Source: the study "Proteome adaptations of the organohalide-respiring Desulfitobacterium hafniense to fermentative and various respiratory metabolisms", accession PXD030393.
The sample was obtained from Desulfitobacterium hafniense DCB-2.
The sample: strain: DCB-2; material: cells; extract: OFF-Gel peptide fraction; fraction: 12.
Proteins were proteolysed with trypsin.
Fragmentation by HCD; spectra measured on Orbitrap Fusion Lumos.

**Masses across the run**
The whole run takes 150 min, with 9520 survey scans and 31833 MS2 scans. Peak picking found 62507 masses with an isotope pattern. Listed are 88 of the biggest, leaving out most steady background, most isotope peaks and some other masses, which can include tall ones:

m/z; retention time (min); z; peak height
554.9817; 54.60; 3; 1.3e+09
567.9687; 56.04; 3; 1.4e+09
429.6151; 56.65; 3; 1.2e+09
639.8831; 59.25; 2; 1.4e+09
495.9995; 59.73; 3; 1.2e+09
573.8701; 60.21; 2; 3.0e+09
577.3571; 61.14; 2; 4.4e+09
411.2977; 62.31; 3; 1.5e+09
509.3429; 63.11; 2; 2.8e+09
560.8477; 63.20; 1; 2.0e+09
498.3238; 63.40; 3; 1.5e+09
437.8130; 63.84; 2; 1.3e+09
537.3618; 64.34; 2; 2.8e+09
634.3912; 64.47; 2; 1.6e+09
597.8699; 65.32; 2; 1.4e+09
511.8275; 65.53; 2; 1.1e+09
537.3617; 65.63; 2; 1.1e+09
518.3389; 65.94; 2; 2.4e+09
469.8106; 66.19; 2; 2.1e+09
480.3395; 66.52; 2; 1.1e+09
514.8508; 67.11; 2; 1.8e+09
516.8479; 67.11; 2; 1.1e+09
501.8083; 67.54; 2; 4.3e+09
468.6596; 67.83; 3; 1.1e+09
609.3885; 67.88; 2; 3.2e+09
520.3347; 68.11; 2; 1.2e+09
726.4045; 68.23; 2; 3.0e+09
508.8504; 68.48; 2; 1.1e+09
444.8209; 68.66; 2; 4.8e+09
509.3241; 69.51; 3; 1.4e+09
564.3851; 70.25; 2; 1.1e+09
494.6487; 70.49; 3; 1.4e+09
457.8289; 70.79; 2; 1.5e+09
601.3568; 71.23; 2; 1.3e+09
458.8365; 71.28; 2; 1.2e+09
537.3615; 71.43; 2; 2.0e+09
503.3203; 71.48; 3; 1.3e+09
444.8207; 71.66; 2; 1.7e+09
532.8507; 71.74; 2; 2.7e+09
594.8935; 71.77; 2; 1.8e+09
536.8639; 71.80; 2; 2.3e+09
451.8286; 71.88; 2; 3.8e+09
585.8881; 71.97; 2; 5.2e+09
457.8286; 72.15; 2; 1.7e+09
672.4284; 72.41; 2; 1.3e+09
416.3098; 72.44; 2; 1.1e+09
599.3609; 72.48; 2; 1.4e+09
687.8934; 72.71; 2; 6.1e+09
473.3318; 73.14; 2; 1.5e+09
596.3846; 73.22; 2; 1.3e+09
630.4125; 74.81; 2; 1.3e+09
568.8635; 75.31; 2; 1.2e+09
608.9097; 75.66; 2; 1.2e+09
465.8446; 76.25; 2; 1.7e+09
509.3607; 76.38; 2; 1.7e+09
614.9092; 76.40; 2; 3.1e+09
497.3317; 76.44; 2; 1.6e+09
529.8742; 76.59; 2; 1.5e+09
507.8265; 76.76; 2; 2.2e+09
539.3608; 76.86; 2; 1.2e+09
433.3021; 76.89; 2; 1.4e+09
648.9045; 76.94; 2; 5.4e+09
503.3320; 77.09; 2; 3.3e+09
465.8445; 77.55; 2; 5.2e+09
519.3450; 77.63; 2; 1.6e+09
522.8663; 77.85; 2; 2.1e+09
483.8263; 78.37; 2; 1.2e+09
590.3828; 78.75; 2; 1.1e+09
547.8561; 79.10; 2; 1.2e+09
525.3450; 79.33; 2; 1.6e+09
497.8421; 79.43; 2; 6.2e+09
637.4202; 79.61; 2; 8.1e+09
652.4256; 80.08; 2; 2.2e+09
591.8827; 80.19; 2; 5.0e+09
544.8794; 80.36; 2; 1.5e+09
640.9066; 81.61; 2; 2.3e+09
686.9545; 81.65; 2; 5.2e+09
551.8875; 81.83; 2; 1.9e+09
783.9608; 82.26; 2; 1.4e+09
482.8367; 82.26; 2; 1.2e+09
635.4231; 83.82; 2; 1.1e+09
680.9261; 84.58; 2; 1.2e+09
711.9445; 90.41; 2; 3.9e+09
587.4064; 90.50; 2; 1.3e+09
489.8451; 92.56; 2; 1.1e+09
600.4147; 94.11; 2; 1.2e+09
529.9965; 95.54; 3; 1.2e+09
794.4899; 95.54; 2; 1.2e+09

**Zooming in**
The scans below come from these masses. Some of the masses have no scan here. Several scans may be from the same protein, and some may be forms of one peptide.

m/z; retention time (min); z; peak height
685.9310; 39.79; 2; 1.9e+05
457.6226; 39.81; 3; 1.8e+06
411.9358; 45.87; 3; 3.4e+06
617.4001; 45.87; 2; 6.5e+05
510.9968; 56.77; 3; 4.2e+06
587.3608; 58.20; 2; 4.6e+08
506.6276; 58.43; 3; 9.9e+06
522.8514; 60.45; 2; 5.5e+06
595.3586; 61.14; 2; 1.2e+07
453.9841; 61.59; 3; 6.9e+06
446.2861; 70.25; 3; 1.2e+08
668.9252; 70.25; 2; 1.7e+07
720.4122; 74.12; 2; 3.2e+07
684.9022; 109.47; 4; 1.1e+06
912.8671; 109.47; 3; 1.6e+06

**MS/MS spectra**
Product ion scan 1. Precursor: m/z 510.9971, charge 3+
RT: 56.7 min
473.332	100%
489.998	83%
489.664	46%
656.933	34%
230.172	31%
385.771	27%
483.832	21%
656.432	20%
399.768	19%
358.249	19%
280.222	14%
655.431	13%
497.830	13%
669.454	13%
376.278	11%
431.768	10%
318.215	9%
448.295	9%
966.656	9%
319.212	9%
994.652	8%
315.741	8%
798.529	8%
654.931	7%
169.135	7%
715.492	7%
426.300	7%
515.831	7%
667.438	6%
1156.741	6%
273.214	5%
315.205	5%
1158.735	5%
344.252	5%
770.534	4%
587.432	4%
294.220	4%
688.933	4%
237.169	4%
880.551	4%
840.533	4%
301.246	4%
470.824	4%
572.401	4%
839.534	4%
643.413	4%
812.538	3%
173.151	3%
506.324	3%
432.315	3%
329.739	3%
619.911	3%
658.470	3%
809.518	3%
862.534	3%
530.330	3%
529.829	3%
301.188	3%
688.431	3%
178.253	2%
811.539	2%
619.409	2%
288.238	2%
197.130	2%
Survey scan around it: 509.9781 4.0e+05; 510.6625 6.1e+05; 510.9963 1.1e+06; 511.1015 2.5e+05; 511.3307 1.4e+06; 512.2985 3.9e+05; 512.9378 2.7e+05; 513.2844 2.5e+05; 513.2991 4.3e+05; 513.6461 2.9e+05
Ions assigned: 473.332 -> y2, 489.664 -> parent-CH4SO 3+, 230.172 -> whole tag, 358.249 -> b3 2+, 669.454 -> y4, 376.278 -> y1, 431.768 -> b4 2+, 994.652 -> b6-CH4SO, 798.529 -> b4-CH4SO, 715.492 -> b3, 587.432 -> b1, 294.220 -> b1 2+, 237.169 -> y2 2+, 880.551 -> y7-CH4SO, 572.401 -> y3, 329.739 -> b2 2+, 658.470 -> b2, 809.518 -> y6-CH4SO, 862.534 -> b4, 530.330 -> b6 2+ isotope, 529.829 -> b6 2+
Peptide matches:
* [+229.1629]-K[+229.1629]AGM[+15.9949]PVPK[+229.1629], secure, 99%

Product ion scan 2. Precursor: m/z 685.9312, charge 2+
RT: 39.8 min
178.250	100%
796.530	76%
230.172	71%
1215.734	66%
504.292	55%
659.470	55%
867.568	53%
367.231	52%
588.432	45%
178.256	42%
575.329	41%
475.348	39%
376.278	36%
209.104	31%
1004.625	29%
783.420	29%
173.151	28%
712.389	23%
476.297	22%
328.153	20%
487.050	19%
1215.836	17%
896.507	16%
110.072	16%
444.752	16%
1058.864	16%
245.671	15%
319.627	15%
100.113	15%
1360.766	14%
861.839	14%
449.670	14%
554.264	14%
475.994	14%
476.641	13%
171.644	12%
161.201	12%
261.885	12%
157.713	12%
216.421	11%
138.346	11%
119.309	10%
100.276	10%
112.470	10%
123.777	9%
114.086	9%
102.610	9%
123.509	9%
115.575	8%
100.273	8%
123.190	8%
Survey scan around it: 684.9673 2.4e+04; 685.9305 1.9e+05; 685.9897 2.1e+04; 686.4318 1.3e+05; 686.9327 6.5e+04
Ions assigned: 796.530 -> y5, 230.172 -> whole tag, 504.292 -> b2, 659.470 -> y4, 867.568 -> y6, 367.231 -> b1, 588.432 -> y3, 575.329 -> b3, 475.348 -> y2, 376.278 -> y1, 209.104 -> internal HA, 1004.625 -> y7, 783.420 -> b5, 712.389 -> b4, 476.297 -> a2, 896.507 -> b6, 110.072 -> Imm-H
Peptide matches:
* [+229.1629]-HHAHAIVK[+229.1629], secure, 99%

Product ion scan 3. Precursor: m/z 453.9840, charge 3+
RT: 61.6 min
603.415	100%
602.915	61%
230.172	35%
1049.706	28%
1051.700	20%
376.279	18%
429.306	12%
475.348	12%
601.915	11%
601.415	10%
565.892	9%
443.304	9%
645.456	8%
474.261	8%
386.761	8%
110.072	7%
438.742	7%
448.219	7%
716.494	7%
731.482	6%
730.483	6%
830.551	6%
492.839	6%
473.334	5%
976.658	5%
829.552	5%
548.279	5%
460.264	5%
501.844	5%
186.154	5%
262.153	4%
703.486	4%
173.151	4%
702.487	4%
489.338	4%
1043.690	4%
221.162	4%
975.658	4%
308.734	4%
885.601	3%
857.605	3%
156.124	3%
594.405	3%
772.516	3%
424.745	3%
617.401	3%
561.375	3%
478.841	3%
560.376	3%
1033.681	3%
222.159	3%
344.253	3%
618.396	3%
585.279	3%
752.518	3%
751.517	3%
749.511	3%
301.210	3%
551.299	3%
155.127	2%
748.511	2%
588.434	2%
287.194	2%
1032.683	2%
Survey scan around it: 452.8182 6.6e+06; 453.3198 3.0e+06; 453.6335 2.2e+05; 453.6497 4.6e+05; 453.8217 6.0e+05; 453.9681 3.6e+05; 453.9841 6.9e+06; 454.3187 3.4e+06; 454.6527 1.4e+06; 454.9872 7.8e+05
Ions assigned: 230.172 -> whole tag, 376.279 -> y1, 475.348 -> y2, 443.304 -> b5 2+, 645.456 -> y4, 386.761 -> b4 2+, 716.494 -> y5, 492.839 -> b6 2+, 885.601 -> b5, 857.605 -> a5, 772.516 -> b4, 588.434 -> y3, 287.194 -> b1
Peptide matches:
* [+229.1629]-GK[+229.1629]AGIVK[+229.1629], probable, 85%

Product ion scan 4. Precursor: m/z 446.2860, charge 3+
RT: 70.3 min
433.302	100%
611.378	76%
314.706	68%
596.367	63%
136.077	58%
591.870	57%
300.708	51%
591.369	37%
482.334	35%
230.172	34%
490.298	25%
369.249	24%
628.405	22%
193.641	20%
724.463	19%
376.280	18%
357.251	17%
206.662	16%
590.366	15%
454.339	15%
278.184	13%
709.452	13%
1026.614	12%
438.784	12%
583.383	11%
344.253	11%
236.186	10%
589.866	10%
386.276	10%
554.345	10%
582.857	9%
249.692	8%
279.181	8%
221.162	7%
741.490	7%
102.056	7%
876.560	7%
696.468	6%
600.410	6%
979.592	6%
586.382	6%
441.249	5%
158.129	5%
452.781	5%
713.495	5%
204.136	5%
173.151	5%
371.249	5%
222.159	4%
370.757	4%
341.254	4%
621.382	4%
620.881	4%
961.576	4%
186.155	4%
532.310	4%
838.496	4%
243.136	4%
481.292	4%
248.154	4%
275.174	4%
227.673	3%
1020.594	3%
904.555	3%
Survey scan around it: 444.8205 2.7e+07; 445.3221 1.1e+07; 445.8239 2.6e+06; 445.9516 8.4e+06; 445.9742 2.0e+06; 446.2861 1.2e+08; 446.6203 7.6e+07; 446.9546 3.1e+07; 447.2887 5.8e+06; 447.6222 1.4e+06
Ions assigned: 433.302 -> y2, 611.378 -> b3-NH3, 314.706 -> b3 2+, 596.367 -> y3, 136.077 -> Imm-Y, 482.334 -> b2-NH3, 230.172 -> whole tag, 628.405 -> b3, 193.641 -> b1 2+, 724.463 -> b4-NH3, 376.280 -> y1, 709.452 -> y4, 386.276 -> b1, 741.490 -> b4, 102.056 -> Imm-E, 876.560 -> a5, 600.410 -> a3, 452.781 -> b5 2+, 713.495 -> a4, 371.249 -> b4 2+, 961.576 -> b6, 838.496 -> y5, 243.136 -> internal IE, 481.292 -> b6 2+, 904.555 -> b5
Peptide matches:
* [+229.1629]-RIEIYGK[+229.1629], secure, 99%

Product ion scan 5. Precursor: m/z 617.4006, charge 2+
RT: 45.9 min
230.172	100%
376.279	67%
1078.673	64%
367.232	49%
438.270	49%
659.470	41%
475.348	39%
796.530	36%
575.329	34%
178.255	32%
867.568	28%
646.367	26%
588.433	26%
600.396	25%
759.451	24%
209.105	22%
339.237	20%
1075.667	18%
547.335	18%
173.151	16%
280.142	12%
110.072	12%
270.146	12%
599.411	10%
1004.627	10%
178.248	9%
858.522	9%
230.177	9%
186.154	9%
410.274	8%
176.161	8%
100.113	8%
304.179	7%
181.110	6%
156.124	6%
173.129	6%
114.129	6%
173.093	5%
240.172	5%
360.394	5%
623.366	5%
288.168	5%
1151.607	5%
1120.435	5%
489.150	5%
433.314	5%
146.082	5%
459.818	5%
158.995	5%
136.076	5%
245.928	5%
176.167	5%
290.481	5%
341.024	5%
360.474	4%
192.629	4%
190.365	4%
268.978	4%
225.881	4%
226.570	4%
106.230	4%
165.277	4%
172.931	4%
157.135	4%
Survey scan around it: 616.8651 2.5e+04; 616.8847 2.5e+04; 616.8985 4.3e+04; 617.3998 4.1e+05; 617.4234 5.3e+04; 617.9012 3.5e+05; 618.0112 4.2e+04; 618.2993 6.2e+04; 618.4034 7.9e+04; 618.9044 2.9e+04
Relative to scan 2, this peptide measures about 137.06 Da lighter. The peaks in common include that scan's b1, y1, y2, y3, y4, y5 and y6. Shifted by that mass: scan 2's b3 to 438.270 (b2 here), b4 to 575.329 (b3 here), b5 to 646.367 (b4 here), b6 to 759.451 (b5 here).
Ions assigned: 230.172 -> whole tag, 376.279 -> y1, 367.232 -> b1, 438.270 -> b2, 659.470 -> y4, 475.348 -> y2, 796.530 -> y5, 575.329 -> b3, 867.568 -> y6, 646.367 -> b4, 588.433 -> y3, 759.451 -> b5, 209.105 -> internal AH, 339.237 -> a1, 547.335 -> a3, 280.142 -> internal AHA, 110.072 -> Imm-H, 858.522 -> b6, 410.274 -> a2, 181.110 -> internal AH-CO
Peptide matches:
* [+229.1629]-HAHAIVK[+229.1629], secure, 99%

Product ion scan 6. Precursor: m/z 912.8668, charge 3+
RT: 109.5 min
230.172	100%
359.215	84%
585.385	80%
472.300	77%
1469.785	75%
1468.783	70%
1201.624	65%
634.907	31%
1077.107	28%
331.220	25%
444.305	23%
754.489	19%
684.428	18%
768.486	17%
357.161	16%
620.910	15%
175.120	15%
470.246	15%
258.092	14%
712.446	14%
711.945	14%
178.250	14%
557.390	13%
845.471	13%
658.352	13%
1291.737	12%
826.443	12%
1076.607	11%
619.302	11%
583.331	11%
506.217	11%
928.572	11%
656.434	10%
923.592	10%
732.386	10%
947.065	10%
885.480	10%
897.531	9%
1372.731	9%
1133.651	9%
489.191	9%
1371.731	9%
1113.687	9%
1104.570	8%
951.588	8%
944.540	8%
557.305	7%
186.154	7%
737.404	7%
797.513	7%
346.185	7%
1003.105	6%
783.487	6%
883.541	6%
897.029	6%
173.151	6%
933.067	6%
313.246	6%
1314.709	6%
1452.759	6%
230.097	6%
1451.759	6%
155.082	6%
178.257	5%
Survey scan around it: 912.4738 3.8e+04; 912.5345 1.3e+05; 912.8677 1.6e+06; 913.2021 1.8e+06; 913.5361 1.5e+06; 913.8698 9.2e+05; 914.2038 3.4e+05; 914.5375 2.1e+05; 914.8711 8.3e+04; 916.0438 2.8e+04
Ions assigned: 230.172 -> whole tag, 359.215 -> b1, 585.385 -> b3, 472.300 -> b2, 1469.785 -> y13 isotope, 1468.783 -> y13, 1201.624 -> y10, 634.907 -> b7 2+, 1077.107 -> y17 2+ isotope, 331.220 -> a1, 444.305 -> a2, 684.428 -> internal PTQK[+229.1629], 768.486 -> b10 2+, 357.161 -> internal PC[+57.0215]V, 175.120 -> y1, 470.246 -> internal LPC[+57.0215]V, 258.092 -> internal PC[+57.0215], 712.446 -> b9 2+ isotope, 711.945 -> b9 2+, 557.390 -> a3, 845.471 -> y7, 1076.607 -> y17 2+, 619.302 -> y5, 583.331 -> internal PC[+57.0215]VLL, 506.217 -> y4, 732.386 -> y6, 897.531 -> b12 2+ isotope, 1372.731 -> y12 isotope, 489.191 -> y4-NH3, 1371.731 -> y12, 1104.570 -> y9, 944.540 -> y8, 346.185 -> y3, 1003.105 -> b14 2+, 783.487 -> b5, 897.029 -> b12 2+, 1314.709 -> y11, 1452.759 -> y13-NH3 isotope, 230.097 -> internal PC[+57.0215]-CO, 1451.759 -> y13-NH3, 155.082 -> internal PG
Peptide matches:
* [+229.1629]-EILPTQK[+229.1629]PGLPC[+57.0215]VLLLC[+57.0215]GNR, secure, 99%

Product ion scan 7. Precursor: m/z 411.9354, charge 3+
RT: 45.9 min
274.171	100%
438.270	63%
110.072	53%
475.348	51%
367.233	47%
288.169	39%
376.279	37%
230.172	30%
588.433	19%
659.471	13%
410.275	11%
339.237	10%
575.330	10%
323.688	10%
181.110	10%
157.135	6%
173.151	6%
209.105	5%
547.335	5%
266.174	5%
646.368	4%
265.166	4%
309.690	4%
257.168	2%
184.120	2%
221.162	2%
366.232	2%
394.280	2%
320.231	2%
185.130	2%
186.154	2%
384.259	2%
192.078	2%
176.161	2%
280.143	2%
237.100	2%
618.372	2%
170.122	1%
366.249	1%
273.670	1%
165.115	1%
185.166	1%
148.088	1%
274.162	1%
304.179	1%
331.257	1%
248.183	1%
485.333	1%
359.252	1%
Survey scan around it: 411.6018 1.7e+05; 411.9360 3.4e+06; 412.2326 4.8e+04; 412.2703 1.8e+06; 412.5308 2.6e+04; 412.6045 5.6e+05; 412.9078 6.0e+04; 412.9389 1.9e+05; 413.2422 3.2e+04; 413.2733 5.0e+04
The same neutral mass as scan 5, in a different charge state and at about the same time. The peaks in common include that scan's b1, b2, b3, b4, y1, y2, y3 and y4.
Ions assigned: 438.270 -> b2, 110.072 -> Imm-H, 475.348 -> y2, 367.233 -> b1, 288.169 -> b3 2+, 376.279 -> y1, 230.172 -> whole tag, 588.433 -> y3, 659.471 -> y4, 410.275 -> a2, 339.237 -> a1, 575.330 -> b3, 323.688 -> b4 2+, 181.110 -> internal AH-CO, 157.135 -> internal AI-CO, 209.105 -> internal AH, 547.335 -> a3, 646.368 -> b4, 184.120 -> b1 2+, 185.130 -> internal AI, 280.143 -> internal AHA, 618.372 -> a4, 359.252 -> y1-NH3
Peptide matches:
* [+229.1629]-HAHAIVK[+229.1629], secure, 99%

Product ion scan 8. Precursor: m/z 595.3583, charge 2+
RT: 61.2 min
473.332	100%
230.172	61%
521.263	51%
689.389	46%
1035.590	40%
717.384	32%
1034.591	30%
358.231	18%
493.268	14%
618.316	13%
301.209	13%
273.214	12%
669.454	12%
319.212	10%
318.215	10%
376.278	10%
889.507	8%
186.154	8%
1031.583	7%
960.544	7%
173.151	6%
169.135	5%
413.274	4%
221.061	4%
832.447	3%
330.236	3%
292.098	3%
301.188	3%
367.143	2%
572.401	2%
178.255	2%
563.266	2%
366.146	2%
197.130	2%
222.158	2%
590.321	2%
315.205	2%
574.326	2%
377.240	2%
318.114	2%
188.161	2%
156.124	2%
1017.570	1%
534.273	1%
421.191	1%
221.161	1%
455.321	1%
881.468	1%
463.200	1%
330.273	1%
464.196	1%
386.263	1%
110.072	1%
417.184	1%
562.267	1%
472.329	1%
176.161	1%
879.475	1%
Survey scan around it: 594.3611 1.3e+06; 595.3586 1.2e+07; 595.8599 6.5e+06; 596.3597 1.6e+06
Compared with scan 1, the neutral mass is about 341.27 Da lighter. Recurring here: scan 1's y1, y2, y3 and y4. Shifted by that mass: scan 1's b4 to 521.263 (b3 here).
Ions assigned: 473.332 -> y2, 230.172 -> whole tag, 521.263 -> b3, 689.389 -> a5, 717.384 -> b5, 358.231 -> b2, 493.268 -> a3, 618.316 -> b4, 301.209 -> b1, 273.214 -> a1, 669.454 -> y4, 376.278 -> y1, 889.507 -> y6, 169.135 -> internal PV-CO, 221.061 -> internal GM[+31.9898], 330.236 -> a2, 572.401 -> y3, 197.130 -> internal PV, 590.321 -> a4, 318.114 -> internal GM[+31.9898]P, 455.321 -> y2-H2O, 417.184 -> internal GM[+31.9898]PV
Peptide matches:
* [+229.1629]-AGM[+31.9898]PVPK[+229.1629], probable, 90%

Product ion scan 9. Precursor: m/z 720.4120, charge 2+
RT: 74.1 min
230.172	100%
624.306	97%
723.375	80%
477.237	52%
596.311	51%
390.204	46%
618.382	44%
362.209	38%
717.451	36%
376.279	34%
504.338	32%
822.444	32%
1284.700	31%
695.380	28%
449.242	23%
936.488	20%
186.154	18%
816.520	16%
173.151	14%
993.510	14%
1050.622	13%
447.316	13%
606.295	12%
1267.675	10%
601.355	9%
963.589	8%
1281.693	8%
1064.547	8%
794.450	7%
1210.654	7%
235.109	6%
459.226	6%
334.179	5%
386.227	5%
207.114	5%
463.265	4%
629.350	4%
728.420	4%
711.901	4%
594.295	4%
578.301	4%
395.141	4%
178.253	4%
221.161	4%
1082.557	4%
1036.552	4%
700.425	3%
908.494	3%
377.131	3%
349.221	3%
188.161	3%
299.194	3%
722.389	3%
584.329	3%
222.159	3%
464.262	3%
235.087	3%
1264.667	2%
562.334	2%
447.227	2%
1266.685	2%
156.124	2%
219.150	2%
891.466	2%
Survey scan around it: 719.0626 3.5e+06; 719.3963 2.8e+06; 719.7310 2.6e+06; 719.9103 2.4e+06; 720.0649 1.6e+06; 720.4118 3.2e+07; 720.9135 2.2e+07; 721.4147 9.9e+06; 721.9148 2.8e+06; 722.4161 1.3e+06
Ions assigned: 230.172 -> whole tag, 624.306 -> b3, 723.375 -> b4, 477.237 -> b2, 596.311 -> a3, 390.204 -> b1, 618.382 -> y4, 362.209 -> a1, 717.451 -> y5, 376.279 -> y1, 504.338 -> y3, 822.444 -> b5, 695.380 -> a4, 449.242 -> a2, 936.488 -> b6, 816.520 -> y6, 993.510 -> b7, 1050.622 -> y8, 447.316 -> y2, 606.295 -> b3-H2O, 601.355 -> y4-NH3, 963.589 -> y7, 1064.547 -> b8, 794.450 -> a5, 235.109 -> internal SF, 459.226 -> b2-H2O, 334.179 -> internal SFV, 207.114 -> internal SF-CO, 711.901 -> parent-NH3 2+, 1036.552 -> a8, 700.425 -> y5-NH3, 908.494 -> a6
Peptide matches:
* [+229.1629]-C[+57.0215]SFVVNGAK[+229.1629], secure, 99%

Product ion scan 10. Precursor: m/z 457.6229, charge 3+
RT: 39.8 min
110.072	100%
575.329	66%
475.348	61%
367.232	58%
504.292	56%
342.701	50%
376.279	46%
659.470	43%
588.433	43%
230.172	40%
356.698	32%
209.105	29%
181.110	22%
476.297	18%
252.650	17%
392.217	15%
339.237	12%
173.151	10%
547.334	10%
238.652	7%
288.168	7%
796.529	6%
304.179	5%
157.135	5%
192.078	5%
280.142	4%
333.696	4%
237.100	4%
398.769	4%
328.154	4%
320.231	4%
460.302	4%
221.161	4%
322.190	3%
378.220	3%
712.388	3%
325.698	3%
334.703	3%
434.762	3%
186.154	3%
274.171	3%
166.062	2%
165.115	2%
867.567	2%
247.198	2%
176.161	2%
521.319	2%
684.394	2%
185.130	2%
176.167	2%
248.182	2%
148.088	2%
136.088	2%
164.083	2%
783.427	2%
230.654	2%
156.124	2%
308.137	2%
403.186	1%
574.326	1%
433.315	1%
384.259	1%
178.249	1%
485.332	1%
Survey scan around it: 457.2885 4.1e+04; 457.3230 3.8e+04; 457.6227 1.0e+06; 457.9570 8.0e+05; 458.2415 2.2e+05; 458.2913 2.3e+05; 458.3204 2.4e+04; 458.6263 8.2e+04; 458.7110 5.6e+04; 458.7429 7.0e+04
Same neutral mass as scan 2, at another charge and at about the same time. Recurring here: that scan's b4, b5, y1, y2, y3, y4, y5 and y6.
Ions assigned: 110.072 -> Imm-H, 575.329 -> b3, 475.348 -> y2, 367.232 -> b1, 504.292 -> b2, 376.279 -> y1, 659.470 -> y4, 588.433 -> y3, 230.172 -> whole tag, 356.698 -> b4 2+, 209.105 -> internal HA, 181.110 -> internal HA-CO, 476.297 -> a2, 252.650 -> b2 2+, 392.217 -> b5 2+, 339.237 -> a1, 547.334 -> a3, 288.168 -> b3 2+, 796.529 -> y5, 157.135 -> internal AI-CO, 280.142 -> internal AHA, 398.769 -> y5 2+, 322.190 -> internal HAI, 712.388 -> b4, 867.567 -> y6, 684.394 -> a4, 185.130 -> internal AI, 783.427 -> b5
Peptide matches:
* [+229.1629]-HHAHAIVK[+229.1629], secure, 99%

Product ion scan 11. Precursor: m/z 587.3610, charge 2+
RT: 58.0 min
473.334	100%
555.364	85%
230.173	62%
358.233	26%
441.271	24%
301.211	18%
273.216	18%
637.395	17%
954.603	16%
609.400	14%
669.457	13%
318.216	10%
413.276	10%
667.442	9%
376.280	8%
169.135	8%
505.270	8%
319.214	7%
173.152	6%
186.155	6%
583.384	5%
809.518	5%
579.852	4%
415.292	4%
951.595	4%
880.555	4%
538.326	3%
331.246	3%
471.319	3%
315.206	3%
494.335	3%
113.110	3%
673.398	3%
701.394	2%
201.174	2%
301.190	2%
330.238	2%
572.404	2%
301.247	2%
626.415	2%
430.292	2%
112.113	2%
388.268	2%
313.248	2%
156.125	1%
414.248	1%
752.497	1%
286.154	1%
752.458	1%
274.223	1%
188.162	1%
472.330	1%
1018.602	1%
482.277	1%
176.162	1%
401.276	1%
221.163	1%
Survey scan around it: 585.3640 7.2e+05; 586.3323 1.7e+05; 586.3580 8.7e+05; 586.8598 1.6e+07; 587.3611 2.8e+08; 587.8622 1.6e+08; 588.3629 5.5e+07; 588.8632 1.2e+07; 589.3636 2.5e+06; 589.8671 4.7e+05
Compared with scan 1, the neutral mass is about 357.26 Da lighter. The peaks in common include that scan's y1, y2, y3 and y4. Moved by the same mass: that scan's b2 to 301.211 (b1 here), b3 to 358.233 (b2 here), b4 to 505.270 (b3 here).
Ions assigned: 473.334 -> y2, 555.364 -> parent-CH4SO 2+, 230.173 -> whole tag, 358.233 -> b2, 441.271 -> b3-CH4SO, 301.211 -> b1, 273.216 -> a1, 637.395 -> b5-CH4SO, 669.457 -> y4, 376.280 -> y1, 505.270 -> b3, 809.518 -> y6-CH4SO, 538.326 -> b4-CH4SO, 673.398 -> a5, 701.394 -> b5, 330.238 -> a2, 572.404 -> y3, 752.497 -> y5-CH4SO
Peptide matches:
* [+229.1629]-AGM[+15.9949]PVPK[+229.1629], secure, 99%

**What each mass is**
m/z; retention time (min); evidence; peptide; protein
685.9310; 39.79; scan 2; [+229.1629]-HHAHAIVK[+229.1629]; Succinate--CoA ligase (ADP-forming) (B8G051)
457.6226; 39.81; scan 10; [+229.1629]-HHAHAIVK[+229.1629]; Succinate--CoA ligase (ADP-forming) (B8G051)
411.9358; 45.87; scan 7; [+229.1629]-HAHAIVK[+229.1629]; Succinate--CoA ligase (ADP-forming) (B8G051)
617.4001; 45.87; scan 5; [+229.1629]-HAHAIVK[+229.1629]; Succinate--CoA ligase (ADP-forming) (B8G051)
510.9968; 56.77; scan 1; [+229.1629]-K[+229.1629]AGM[+15.9949]PVPK[+229.1629]; Succinate--CoA ligase (ADP-forming) (B8G051)
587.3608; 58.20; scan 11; [+229.1629]-AGM[+15.9949]PVPK[+229.1629]; Succinate--CoA ligase (ADP-forming) (B8G051)
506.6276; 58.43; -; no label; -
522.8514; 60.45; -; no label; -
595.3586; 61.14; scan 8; [+229.1629]-AGM[+31.9898]PVPK[+229.1629]; Succinate--CoA ligase (ADP-forming) (B8G051)
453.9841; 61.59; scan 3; [+229.1629]-GK[+229.1629]AGIVK[+229.1629]; Succinate--CoA ligase (ADP-forming) (B8G051)
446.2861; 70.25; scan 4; [+229.1629]-RIEIYGK[+229.1629]; Succinate--CoA ligase (ADP-forming) (B8G051)
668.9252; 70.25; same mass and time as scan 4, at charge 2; [+229.1629]-RIEIYGK[+229.1629]; Succinate--CoA ligase (ADP-forming) (B8G051)
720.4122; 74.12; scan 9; [+229.1629]-C[+57.0215]SFVVNGAK[+229.1629]; Succinate--CoA ligase (ADP-forming) (B8G051)
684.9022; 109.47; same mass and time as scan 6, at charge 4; [+229.1629]-EILPTQK[+229.1629]PGLPC[+57.0215]VLLLC[+57.0215]GNR; Succinate--CoA ligase (ADP-forming) (B8G051)
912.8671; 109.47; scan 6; [+229.1629]-EILPTQK[+229.1629]PGLPC[+57.0215]VLLLC[+57.0215]GNR; Succinate--CoA ligase (ADP-forming) (B8G051)

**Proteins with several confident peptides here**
- Scans 1, 2, 3, 4, 5, 6, 7, 8, 9, 10 and 11: 8 peptides of Succinate--CoA ligase (ADP-forming) (Dhaf_3089, B8G051). These scans cover residues 15-22, 55-61, 103-111, 336-343, 347-366 and 390-396 of its 425 residues.